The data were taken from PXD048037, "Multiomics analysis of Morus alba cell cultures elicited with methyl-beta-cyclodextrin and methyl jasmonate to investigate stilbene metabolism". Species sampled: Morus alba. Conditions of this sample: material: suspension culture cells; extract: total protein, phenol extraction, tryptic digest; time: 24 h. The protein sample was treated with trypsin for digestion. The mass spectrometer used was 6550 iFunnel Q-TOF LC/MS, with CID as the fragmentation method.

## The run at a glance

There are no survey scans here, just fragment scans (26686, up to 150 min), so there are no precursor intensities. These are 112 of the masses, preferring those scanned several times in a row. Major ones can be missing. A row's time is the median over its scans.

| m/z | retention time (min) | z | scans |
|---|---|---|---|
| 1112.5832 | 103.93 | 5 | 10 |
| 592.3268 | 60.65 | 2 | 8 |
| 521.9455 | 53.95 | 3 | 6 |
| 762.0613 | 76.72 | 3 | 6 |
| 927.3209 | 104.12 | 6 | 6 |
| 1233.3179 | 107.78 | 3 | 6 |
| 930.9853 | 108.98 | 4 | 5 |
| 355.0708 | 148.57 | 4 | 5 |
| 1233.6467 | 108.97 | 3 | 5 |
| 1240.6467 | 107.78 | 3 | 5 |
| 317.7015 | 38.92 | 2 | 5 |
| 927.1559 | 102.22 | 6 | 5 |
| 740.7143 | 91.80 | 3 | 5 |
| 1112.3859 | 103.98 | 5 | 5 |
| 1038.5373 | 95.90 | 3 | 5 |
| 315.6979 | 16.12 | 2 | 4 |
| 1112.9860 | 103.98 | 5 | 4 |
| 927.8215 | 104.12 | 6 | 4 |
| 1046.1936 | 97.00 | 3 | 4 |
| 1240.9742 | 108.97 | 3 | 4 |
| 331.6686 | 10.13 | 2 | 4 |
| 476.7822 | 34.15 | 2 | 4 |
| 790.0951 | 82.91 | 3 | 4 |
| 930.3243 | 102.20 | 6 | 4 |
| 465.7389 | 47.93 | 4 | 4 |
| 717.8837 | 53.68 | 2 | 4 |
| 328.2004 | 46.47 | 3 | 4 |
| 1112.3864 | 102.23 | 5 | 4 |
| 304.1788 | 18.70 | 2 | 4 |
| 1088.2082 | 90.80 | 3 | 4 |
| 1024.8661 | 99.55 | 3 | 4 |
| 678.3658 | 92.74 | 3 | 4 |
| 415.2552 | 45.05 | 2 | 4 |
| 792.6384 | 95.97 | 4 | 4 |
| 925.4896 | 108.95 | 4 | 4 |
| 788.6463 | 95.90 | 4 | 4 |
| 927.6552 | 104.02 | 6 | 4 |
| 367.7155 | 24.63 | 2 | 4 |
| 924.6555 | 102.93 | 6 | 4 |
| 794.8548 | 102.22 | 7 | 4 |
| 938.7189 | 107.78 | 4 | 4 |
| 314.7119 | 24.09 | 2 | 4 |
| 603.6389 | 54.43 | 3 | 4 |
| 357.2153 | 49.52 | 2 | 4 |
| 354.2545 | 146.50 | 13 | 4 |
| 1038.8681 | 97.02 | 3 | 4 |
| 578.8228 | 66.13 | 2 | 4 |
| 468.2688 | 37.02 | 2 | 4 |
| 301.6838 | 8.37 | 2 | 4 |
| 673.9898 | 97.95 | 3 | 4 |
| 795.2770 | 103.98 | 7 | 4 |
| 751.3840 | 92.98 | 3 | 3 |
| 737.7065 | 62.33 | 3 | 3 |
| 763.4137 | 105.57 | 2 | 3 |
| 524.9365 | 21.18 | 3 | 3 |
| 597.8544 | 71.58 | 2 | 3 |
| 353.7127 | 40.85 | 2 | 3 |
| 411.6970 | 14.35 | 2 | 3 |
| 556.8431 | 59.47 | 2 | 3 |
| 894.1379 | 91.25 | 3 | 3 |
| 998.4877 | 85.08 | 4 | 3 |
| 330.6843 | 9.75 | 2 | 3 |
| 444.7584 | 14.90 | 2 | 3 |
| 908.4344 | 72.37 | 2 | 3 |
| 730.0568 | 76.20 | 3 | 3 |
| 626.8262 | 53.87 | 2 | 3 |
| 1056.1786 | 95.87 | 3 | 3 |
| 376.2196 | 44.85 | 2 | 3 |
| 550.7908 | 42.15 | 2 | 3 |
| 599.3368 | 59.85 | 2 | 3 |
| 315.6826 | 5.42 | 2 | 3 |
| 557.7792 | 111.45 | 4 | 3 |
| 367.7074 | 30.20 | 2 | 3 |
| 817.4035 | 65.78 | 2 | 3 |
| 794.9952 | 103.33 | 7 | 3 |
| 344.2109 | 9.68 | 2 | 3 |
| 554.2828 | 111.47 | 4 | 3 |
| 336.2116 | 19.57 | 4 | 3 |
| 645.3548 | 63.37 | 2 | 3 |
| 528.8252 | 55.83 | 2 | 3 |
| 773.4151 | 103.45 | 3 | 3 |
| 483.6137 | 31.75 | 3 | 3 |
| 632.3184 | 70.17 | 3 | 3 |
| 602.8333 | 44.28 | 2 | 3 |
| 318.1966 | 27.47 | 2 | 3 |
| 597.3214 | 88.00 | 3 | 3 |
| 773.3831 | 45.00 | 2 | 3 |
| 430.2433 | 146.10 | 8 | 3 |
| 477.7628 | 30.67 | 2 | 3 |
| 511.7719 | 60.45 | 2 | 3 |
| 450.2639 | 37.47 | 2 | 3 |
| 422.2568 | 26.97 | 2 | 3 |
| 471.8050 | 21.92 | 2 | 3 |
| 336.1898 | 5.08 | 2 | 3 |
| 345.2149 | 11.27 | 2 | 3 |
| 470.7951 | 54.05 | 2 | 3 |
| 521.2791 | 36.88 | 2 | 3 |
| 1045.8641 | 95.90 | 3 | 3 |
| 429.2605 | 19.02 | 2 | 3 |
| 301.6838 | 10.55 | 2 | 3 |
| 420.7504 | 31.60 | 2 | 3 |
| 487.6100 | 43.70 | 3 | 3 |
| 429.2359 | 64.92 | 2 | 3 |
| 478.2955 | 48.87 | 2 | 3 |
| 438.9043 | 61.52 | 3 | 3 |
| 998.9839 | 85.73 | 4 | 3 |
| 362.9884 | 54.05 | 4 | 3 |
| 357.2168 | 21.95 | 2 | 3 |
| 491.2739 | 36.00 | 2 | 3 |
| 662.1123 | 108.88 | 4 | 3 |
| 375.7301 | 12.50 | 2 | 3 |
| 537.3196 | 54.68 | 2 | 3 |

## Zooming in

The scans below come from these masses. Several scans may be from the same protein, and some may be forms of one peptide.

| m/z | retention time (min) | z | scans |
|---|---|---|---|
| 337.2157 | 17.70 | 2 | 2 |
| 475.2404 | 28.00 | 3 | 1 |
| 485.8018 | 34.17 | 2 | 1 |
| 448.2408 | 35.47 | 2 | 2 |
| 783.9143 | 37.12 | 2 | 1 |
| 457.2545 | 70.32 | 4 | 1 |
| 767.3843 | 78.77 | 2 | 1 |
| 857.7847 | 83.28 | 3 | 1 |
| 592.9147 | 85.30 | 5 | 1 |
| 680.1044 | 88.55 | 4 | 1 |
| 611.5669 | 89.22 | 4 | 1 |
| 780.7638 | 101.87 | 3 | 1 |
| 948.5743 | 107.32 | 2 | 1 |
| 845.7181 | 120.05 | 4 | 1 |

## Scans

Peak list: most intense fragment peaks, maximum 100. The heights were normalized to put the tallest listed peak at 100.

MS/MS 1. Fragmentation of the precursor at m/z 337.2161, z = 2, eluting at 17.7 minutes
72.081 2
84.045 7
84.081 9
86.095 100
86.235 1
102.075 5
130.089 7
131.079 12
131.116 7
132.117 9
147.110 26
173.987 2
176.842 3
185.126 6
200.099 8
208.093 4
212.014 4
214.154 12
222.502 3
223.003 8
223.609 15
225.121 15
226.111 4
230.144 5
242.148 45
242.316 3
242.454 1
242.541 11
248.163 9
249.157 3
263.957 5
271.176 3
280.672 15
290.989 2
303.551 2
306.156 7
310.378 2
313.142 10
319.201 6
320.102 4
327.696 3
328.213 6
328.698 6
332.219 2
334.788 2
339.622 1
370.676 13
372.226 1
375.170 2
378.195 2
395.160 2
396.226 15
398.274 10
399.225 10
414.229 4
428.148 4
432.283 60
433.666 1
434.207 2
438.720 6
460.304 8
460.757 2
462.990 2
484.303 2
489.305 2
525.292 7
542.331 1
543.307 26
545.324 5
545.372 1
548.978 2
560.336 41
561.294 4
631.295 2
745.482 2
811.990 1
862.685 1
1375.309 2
Peaks accounted for: -
First choice: none found

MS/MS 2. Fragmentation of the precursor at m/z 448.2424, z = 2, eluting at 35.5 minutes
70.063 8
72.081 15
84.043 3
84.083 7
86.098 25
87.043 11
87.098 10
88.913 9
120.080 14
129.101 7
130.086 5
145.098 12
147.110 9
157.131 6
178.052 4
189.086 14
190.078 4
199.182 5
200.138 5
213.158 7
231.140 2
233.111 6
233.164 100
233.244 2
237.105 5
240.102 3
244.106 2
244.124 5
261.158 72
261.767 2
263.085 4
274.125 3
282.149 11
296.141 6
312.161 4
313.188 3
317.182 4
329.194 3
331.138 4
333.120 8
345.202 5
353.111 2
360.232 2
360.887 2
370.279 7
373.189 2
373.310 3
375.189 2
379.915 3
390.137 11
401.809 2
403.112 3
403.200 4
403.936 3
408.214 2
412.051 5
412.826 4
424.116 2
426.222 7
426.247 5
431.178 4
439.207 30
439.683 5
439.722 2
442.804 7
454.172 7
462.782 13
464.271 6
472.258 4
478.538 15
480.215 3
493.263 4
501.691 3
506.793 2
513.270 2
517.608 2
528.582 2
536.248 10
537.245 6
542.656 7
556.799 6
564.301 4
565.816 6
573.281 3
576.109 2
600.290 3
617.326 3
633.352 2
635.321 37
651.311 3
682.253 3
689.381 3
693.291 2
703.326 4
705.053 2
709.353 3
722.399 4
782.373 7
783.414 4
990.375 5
Peaks accounted for:
y1	147.110
y5	536.248
y7	782.373
b2	261.158
b3	360.232
b6	635.321
y1-H2O	129.101
y1-NH3	130.086
y2-NH3	244.124
a2	233.164
precursor-NH3^2	439.722
SMN internal	333.120
imm V	72.081
imm L/I	86.098
imm F	120.080
First choice: LFVGSMNK 95%
Protein: Flowering time control protein FCA (L484_004575, W9SGD0, Morus notabilis)

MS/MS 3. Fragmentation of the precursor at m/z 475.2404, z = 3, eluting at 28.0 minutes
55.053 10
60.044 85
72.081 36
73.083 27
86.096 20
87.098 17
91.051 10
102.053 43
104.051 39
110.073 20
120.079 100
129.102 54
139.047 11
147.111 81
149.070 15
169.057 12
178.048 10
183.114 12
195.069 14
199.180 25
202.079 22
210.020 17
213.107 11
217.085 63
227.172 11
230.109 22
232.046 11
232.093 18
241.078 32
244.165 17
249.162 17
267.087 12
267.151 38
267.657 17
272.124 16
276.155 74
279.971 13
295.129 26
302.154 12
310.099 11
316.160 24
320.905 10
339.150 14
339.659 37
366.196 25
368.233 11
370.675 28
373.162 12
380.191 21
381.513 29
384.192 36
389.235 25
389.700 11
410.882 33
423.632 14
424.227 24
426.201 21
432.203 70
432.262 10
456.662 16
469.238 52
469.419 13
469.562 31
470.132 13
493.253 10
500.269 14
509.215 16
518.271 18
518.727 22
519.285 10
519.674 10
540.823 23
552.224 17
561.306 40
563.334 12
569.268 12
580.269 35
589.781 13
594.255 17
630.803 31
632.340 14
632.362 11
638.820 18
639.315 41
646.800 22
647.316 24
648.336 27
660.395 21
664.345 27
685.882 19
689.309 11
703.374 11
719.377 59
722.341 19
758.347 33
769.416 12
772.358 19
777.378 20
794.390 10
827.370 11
Peaks accounted for:
y1	147.111
y2	276.155
y3	389.235
y5	647.316
y7^2	432.203
y11^2	638.820
b5	561.306
b6	648.336
b7	777.378
y1-H2O	129.102
y4-H2O	500.269
y6-H2O	758.347
b6-NH3^2	316.160
b7-H2O^2	380.191
precursor-H2O^3	469.238
precursor-NH3^3	469.562
imm S	60.044
imm V	72.081
imm L/I	86.096
imm E	102.053
imm F	120.079
First choice: FKEGVSEEEIEK 99%
Protein: Stress-response A/B barrel domain-containing protein (L484_026152, W9RGC5, Morus notabilis)

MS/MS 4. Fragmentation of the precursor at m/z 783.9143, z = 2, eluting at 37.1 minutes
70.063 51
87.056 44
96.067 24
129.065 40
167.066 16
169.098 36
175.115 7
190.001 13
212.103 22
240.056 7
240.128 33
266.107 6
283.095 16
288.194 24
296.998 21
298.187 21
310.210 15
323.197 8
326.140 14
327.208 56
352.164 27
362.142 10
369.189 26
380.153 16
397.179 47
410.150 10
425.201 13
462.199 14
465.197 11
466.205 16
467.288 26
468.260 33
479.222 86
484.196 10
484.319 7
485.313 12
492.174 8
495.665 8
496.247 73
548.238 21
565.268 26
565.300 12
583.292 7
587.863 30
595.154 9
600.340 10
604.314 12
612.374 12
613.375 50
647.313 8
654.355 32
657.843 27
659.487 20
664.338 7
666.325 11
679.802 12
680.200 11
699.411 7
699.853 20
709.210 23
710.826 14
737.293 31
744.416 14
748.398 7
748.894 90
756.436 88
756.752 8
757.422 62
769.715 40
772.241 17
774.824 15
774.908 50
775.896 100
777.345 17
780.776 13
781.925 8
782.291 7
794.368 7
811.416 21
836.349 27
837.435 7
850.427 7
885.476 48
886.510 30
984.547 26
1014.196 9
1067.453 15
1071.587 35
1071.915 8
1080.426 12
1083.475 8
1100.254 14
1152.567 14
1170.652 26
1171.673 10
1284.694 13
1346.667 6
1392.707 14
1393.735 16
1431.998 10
Peaks accounted for:
y4	484.319
y5	612.374
y6	699.411
y7	756.436
y8	885.476
y9	984.547
y10	1071.587
y11	1170.652
y12	1284.694
y14^2	748.398
b2	169.098
b4	397.179
b5	496.247
b6	583.292
b14	1392.707
b4-NH3	380.153
b5-NH3	479.222
b6-H2O	565.268
b7-H2O	664.338
b8-NH3	794.368
a4	369.189
a5	468.260
precursor-H2O^2	774.908
PVI internal	310.210
imm P	70.063
imm N	87.056
First choice: APNNVSVEGSQPVIR 99%
Protein: Stilbene synthase 10 (STS10, A0A1B2LQT6, Morus notabilis)

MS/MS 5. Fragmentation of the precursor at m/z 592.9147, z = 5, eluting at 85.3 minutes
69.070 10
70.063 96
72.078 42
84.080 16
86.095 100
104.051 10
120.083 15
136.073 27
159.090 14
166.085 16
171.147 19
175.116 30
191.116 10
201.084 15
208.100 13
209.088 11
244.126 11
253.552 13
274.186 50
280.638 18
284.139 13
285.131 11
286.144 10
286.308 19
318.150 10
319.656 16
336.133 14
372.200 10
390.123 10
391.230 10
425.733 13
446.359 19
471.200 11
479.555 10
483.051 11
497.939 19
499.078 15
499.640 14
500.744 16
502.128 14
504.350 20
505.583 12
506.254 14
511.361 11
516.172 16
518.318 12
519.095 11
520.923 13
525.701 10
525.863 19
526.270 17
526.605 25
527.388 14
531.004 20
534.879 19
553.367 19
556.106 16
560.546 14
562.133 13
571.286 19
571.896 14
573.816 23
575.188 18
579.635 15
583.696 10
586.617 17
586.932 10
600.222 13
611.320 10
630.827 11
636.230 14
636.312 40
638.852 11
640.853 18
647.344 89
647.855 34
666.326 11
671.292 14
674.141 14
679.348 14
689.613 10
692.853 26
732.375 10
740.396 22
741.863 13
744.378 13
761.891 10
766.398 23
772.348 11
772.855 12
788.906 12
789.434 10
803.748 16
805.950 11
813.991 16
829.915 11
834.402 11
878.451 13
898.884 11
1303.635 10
Peaks accounted for:
y1	175.116
y2	274.186
y9^2	573.816
y10^2	647.344
y11^2	740.396
y12^2	788.906
y12^3	526.270
b2	244.126
b4	506.254
b11^2	636.312
b12^2	692.853
b14^2	834.402
b20^3	803.748
b7-NH3	772.348
b13-H2O^2	732.375
KVY internal	391.230
imm P	70.063
imm V	72.078
imm K-NH3	84.080
imm L/I	86.095
imm M	104.051
imm F	120.083
imm Y	136.073
imm W	159.090
y12^3 13C	526.605
First choice: DKVYPEGTHIMIPWFERPVIYDVR 90%
Protein: Prohibitin (L484_010535, W9R5K3, Morus notabilis)

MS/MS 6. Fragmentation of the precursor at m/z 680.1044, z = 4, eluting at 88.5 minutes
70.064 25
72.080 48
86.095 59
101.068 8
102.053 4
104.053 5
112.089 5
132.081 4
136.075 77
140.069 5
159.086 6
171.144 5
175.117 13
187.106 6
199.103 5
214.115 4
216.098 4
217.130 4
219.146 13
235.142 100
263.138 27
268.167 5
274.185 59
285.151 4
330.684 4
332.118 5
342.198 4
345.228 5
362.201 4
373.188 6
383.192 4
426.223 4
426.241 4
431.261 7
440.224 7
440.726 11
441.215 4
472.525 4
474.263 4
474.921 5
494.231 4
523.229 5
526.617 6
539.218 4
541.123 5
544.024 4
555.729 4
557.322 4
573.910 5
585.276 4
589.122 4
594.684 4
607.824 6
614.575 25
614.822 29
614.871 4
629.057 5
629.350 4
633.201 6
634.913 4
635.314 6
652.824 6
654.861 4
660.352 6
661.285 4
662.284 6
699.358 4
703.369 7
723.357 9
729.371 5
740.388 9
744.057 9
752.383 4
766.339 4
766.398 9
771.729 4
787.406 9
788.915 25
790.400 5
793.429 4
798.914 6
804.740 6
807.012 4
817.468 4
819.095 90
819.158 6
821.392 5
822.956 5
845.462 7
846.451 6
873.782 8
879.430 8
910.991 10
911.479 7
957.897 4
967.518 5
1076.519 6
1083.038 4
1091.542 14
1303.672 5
Relative to scan 5, this peptide measures about 243.15 Da lighter. Recurring here: that scan's y1, y2, y11^2 and y12^2.
Peaks accounted for:
y1	175.117
y2	274.185
y11^2	740.388
y12^2	788.915
y13^2	845.462
y14^2	910.991
y15^2	967.518
y20^3	819.095
b2	263.138
b7-H2O	766.339
b8-H2O	879.430
b8-H2O^2	440.224
a2	235.142
PEGTHI internal	635.314
imm P	70.064
imm V	72.080
imm L/I	86.095
imm E	102.053
imm M	104.053
imm Y	136.075
First choice: VYPEGTHIMIPWFERPVIYDVR 90%
Protein: Prohibitin (L484_010535, W9R5K3, Morus notabilis)

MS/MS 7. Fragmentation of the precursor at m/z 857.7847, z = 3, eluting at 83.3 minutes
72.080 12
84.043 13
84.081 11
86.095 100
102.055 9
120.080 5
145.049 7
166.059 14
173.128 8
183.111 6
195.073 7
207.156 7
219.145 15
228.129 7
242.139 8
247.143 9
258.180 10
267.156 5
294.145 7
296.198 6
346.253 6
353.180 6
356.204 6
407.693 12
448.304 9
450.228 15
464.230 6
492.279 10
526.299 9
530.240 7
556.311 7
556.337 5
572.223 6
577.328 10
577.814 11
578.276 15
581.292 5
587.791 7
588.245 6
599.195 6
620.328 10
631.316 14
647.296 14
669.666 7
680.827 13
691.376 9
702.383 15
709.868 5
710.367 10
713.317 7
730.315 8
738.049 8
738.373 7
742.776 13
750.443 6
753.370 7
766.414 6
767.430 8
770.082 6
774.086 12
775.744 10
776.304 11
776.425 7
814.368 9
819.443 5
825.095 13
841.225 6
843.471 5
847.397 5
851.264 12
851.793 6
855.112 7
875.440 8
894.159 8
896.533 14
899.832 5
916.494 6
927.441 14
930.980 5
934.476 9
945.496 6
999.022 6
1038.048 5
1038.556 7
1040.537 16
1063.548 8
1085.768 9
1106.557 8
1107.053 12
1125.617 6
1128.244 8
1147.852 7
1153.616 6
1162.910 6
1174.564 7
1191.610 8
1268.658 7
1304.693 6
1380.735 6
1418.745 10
Peaks accounted for:
y9	1063.548
y10	1191.610
y11	1304.693
y12	1418.745
y12^2	709.868
y13^2	766.414
y18^2	1038.048
y19^2	1106.557
y19^3	738.049
y20^3	775.744
b2	247.143
b7	814.368
b7^2	407.693
b8	927.441
b8^2	464.230
b9	1040.537
b10	1153.616
b12	1380.735
b14^2	819.443
y2-NH3	258.180
y8-H2O	916.494
y10-NH3	1174.564
y10-NH3^2	587.791
a2	219.145
precursor-H2O^3	851.793
imm V	72.080
imm E-H2O	84.043
imm K-NH3	84.081
imm L/I	86.095
imm E	102.055
imm F	120.080
y18^2 13C	1038.556
y19^2 13C	1107.053
First choice: VFLHSDDLLLNLQEMNLETAKK 99%
Protein: Prohibitin (L484_010535, W9R5K3, Morus notabilis)

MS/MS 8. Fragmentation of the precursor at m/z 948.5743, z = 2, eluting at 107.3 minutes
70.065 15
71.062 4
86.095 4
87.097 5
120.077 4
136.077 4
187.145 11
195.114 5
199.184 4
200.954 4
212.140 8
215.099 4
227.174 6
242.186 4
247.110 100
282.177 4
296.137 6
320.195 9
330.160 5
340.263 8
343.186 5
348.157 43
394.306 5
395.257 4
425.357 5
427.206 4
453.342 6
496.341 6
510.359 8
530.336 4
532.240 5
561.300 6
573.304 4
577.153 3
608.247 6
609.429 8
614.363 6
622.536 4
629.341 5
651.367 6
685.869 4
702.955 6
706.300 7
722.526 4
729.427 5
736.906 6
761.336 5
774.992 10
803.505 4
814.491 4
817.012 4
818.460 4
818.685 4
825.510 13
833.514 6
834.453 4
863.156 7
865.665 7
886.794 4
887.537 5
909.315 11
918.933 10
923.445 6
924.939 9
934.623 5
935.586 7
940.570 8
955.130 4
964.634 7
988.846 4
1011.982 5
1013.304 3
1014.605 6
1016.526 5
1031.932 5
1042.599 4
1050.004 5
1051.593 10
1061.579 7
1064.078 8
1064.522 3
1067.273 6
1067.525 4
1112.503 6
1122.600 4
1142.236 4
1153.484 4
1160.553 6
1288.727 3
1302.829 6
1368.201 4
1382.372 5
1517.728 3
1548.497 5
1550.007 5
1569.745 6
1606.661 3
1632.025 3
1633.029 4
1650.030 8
Peaks accounted for: -
First choice: unassigned

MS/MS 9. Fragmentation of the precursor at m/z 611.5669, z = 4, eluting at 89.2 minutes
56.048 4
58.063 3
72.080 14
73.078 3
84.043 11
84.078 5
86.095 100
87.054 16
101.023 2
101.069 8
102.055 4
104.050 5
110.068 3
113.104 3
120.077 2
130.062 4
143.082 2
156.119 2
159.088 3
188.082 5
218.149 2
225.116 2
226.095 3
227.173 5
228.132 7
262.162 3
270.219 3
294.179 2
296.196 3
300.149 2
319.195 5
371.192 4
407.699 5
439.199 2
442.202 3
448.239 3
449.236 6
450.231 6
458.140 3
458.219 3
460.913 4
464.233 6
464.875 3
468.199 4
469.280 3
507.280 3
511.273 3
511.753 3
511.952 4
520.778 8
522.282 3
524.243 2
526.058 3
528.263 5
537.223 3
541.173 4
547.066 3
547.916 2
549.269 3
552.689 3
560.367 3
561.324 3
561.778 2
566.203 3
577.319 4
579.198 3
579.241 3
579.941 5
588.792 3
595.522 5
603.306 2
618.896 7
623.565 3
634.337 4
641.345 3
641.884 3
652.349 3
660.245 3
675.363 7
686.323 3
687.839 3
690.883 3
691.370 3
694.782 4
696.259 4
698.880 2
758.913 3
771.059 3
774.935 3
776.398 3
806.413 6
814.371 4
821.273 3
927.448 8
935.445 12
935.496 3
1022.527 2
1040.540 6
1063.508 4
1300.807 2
Against scan 7, this peptide measures about 128.09 Da lighter. The peaks in common include that scan's b7, b8, b8^2 and b9. Moved by the same mass: scan 7's y9 to 935.445 (y8 here), y10 to 1063.508 (y9 here).
Peaks accounted for:
y2	218.149
y3	319.195
y4	448.239
y5	561.324
y6	675.363
y7	806.413
y8	935.445
y9	1063.508
y10^2	588.792
y13^2	758.913
b7	814.371
b8	927.448
b8^2	464.233
b9	1040.540
b9^2	520.778
b10^2	577.319
b11^2	634.337
b12^2	690.883
b9-H2O	1022.527
LL internal	227.173
LN internal	228.132
LQE internal	371.192
imm V	72.080
imm L/I	86.095
imm N	87.054
imm Q	101.069
imm E	102.055
imm M	104.050
First choice: VFLHSDDLLLNLQEMNLETAK 99%
Protein: Prohibitin (L484_010535, W9R5K3, Morus notabilis)

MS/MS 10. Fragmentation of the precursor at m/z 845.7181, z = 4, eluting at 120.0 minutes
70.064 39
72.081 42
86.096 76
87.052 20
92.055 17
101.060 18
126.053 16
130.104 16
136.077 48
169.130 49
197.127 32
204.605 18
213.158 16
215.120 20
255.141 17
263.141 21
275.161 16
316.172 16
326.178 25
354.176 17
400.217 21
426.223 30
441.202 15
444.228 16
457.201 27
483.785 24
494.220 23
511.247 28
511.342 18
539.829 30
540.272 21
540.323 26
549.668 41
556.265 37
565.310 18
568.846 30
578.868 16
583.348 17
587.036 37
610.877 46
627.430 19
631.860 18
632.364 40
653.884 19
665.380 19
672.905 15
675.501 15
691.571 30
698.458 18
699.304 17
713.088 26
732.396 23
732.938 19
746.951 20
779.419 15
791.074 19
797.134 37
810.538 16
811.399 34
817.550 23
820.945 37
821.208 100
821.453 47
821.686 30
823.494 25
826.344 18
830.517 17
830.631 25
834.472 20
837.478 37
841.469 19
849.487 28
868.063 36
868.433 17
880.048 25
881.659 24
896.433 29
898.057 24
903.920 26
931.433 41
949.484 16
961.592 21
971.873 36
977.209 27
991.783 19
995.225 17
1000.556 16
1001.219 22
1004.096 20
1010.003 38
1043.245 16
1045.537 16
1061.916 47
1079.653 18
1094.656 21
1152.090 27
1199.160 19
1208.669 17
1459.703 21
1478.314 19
Peaks accounted for:
y4	426.223
y8	931.433
y15^2	811.399
y17^2	896.433
y20^2	1010.003
y33^3	1061.916
y34^4	820.945
b2	197.127
b7	540.272
b10	837.478
b12^2	539.829
b19^2	823.494
b20^2	880.048
b21^2	961.592
y24-H2O^2	1199.160
b15-NH3^2	672.905
a2	169.130
precursor-NH3^4	841.469
PGGAA internal	354.176
imm P	70.064
imm V	72.081
imm L/I	86.096
imm Y	136.077
First choice: VPGGAASALIKIGIIGGIGLYAAANSLYNVEGGHR 90%
Protein: Prohibitin (L484_010535, W9R5K3, Morus notabilis)

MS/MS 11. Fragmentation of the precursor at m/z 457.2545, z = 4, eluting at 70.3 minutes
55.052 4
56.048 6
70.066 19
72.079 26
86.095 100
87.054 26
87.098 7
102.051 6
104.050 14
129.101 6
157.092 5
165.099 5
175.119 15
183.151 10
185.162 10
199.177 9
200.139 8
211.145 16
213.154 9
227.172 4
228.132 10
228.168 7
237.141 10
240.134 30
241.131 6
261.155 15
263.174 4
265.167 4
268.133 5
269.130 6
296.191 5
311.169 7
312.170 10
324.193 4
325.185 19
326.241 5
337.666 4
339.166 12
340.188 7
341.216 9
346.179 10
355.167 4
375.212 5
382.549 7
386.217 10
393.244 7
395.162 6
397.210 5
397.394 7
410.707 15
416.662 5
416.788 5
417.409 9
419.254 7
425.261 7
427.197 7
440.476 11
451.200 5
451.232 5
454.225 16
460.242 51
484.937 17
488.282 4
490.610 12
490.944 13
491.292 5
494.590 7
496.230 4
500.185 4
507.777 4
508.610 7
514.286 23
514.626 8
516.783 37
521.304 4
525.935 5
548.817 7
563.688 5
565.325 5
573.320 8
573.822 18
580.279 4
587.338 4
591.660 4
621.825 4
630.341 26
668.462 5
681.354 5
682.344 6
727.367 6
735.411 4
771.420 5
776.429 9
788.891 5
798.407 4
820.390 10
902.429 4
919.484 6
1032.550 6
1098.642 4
Peaks accounted for:
y1	175.119
y3	425.261
y5^2	346.179
y6	820.390
y6^2	410.707
y7	919.484
y7^2	460.242
y8	1032.550
y8^2	516.783
y9^2	573.320
y9^3	382.549
y10^2	630.341
y12^2	735.411
y12^3	490.610
y13^3	514.286
b5	454.225
b7	681.354
y5-NH3^2	337.666
y7-H2O^2	451.232
y8-H2O^2	507.777
y10-NH3^2	621.825
b3-H2O	268.133
b4-H2O	339.166
b8-H2O	776.429
IN-CO internal	200.139
IN internal	228.132
PIN internal	325.185
LIV internal	326.241
INL internal	341.216
imm P	70.066
imm V	72.079
imm L/I	86.095
imm N	87.054
imm L/I 13C	87.098
y12^3 13C	490.944
First choice: EGVAPINLIVEHELHR 99%
Protein: Branched-chain-amino-acid aminotransferase (L484_007773, W9RKD9, Morus notabilis)

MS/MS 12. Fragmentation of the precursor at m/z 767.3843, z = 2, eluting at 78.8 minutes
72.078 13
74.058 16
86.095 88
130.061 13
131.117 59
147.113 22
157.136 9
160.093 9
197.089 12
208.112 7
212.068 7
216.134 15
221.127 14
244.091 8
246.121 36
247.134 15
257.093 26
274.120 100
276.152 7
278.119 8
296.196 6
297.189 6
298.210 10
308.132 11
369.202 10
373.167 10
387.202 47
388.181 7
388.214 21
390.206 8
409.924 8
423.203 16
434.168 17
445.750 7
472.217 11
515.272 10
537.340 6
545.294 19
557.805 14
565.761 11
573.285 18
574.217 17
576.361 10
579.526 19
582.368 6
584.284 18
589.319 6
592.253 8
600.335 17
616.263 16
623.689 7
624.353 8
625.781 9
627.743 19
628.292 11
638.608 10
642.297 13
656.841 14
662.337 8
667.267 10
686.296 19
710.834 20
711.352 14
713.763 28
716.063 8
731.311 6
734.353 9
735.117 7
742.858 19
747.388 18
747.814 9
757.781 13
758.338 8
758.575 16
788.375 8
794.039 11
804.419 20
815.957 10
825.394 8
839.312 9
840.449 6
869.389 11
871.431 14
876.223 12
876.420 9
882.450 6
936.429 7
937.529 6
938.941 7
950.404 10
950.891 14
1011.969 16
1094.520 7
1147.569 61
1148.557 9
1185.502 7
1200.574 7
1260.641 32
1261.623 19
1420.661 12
Peaks accounted for:
y1	147.113
y2	276.152
y5	589.319
y7	747.388
y10	1147.569
y11	1260.641
y12	1420.661
y12^2	710.834
b2	274.120
b3	387.202
b4	573.285
y10-NH3^2	565.761
b3-H2O	369.202
a2	246.121
DVSA internal	373.167
imm V	72.078
imm L/I	86.095
First choice: IC(+57.02)LWDVSALAEEK 99%
Protein: WD-40 repeat-containing protein MSI3 (L484_008382, W9RXI4, Morus notabilis)

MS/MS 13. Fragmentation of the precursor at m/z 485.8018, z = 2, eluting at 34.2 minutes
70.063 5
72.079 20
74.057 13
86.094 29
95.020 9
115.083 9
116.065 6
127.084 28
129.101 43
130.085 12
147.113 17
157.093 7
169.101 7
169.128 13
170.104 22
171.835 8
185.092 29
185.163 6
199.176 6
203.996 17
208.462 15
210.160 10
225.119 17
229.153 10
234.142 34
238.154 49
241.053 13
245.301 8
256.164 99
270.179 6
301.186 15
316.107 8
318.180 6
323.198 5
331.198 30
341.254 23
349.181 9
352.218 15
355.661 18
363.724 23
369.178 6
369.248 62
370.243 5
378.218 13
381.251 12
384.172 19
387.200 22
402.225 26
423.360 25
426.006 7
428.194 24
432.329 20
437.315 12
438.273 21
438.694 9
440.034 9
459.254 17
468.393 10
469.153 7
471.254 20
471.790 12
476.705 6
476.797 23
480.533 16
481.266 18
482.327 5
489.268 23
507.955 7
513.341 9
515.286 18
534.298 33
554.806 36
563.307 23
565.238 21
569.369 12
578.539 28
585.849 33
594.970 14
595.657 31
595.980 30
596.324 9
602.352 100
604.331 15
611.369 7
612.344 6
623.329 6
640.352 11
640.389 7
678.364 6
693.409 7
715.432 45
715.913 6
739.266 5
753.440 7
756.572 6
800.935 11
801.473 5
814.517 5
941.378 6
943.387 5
Peaks accounted for:
y1	147.113
y5	602.352
y6	715.432
b3	256.164
b4	369.248
y1-NH3	130.085
b3-H2O	238.154
a2	129.101
a4	341.254
precursor-H2O^2	476.797
imm V	72.079
imm L/I	86.094
First choice: GVVLDNLLK 40%; else none of these 60%
Protein: Glutamate receptor (L484_008861, W9RG09, Morus notabilis), if the peptide is right

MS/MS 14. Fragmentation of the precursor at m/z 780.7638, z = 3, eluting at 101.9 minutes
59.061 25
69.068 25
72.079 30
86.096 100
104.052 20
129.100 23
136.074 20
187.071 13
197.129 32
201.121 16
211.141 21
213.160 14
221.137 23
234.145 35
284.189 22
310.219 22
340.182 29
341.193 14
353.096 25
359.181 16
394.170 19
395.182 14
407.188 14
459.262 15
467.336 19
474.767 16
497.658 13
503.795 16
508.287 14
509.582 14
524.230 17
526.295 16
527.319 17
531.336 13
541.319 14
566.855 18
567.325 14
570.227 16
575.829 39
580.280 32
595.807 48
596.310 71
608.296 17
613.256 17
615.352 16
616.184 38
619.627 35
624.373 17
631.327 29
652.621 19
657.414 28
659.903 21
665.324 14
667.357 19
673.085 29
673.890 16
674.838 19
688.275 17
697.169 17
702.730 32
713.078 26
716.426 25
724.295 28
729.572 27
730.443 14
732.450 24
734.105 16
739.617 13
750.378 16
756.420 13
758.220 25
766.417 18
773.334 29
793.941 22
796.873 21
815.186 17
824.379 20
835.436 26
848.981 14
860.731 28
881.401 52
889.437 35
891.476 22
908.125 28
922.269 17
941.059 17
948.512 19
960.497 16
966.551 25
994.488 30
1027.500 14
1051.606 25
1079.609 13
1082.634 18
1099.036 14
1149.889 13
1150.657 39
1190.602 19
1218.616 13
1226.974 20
Peaks accounted for:
y2	234.145
y3	394.170
y5	608.296
y7	824.379
y8	881.401
y9	994.488
y11	1190.602
y11^2	595.807
y12^2	631.327
b4	459.262
b6	667.357
b7	766.417
b9	966.551
b10	1079.609
b11	1150.657
b11^2	575.829
b12^2	624.373
b13^2	673.890
b14^2	730.443
y1-H2O	129.100
b8-H2O	835.436
b9-H2O^2	474.767
b12-H2O^2	615.352
imm V	72.079
imm L/I	86.096
imm M	104.052
First choice: MTILHAVSLLAPVIGSEITC(+57.02)SK 99%
Protein: Phosphatase PP2A regulatory subunit A/Splicing factor 3B subunit 1-like HEAT repeat domain-containing protein (L484_019987, W9QXF5, Morus notabilis)

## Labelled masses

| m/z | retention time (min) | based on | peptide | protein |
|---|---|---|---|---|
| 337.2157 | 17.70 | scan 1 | unlabelled | - |
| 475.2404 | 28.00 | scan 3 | FKEGVSEEEIEK | Stress-response A/B barrel domain-containing protein (W9RGC5) |
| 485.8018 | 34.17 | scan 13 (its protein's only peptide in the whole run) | GVVLDNLLK (only a guess) | Glutamate receptor (W9RG09), if the peptide is right (rests on one peptide) |
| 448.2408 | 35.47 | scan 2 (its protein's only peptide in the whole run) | LFVGSMNK | Flowering time control protein FCA (W9SGD0) (rests on one peptide) |
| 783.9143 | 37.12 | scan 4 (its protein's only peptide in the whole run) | APNNVSVEGSQPVIR | STS10 (rests on one peptide) |
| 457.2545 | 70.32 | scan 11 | EGVAPINLIVEHELHR | Branched-chain-amino-acid aminotransferase (W9RKD9) |
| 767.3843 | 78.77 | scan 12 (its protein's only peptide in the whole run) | IC(+57.02)LWDVSALAEEK | WD-40 repeat-containing protein MSI3 (W9RXI4) (rests on one peptide) |
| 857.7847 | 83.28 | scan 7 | VFLHSDDLLLNLQEMNLETAKK | Prohibitin (W9R5K3) |
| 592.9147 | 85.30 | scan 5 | DKVYPEGTHIMIPWFERPVIYDVR | Prohibitin (W9R5K3) |
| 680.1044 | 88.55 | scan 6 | VYPEGTHIMIPWFERPVIYDVR | Prohibitin (W9R5K3) |
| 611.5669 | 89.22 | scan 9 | VFLHSDDLLLNLQEMNLETAK | Prohibitin (W9R5K3) |
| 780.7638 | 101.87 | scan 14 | MTILHAVSLLAPVIGSEITC(+57.02)SK | Phosphatase PP2A regulatory subunit A/Splicing factor 3B subunit 1-like HEAT repeat domain-containing protein (W9QXF5) |
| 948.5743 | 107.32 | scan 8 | unlabelled | - |
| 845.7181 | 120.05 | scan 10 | VPGGAASALIKIGIIGGIGLYAAANSLYNVEGGHR | Prohibitin (W9R5K3) |

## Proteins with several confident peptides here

- Scans 5, 6, 7, 9 and 10: 5 peptides of Prohibitin (L484_010535, W9R5K3, Morus notabilis). These scans cover residues 11-45, 57-80 and 267-288 of its 288 residues.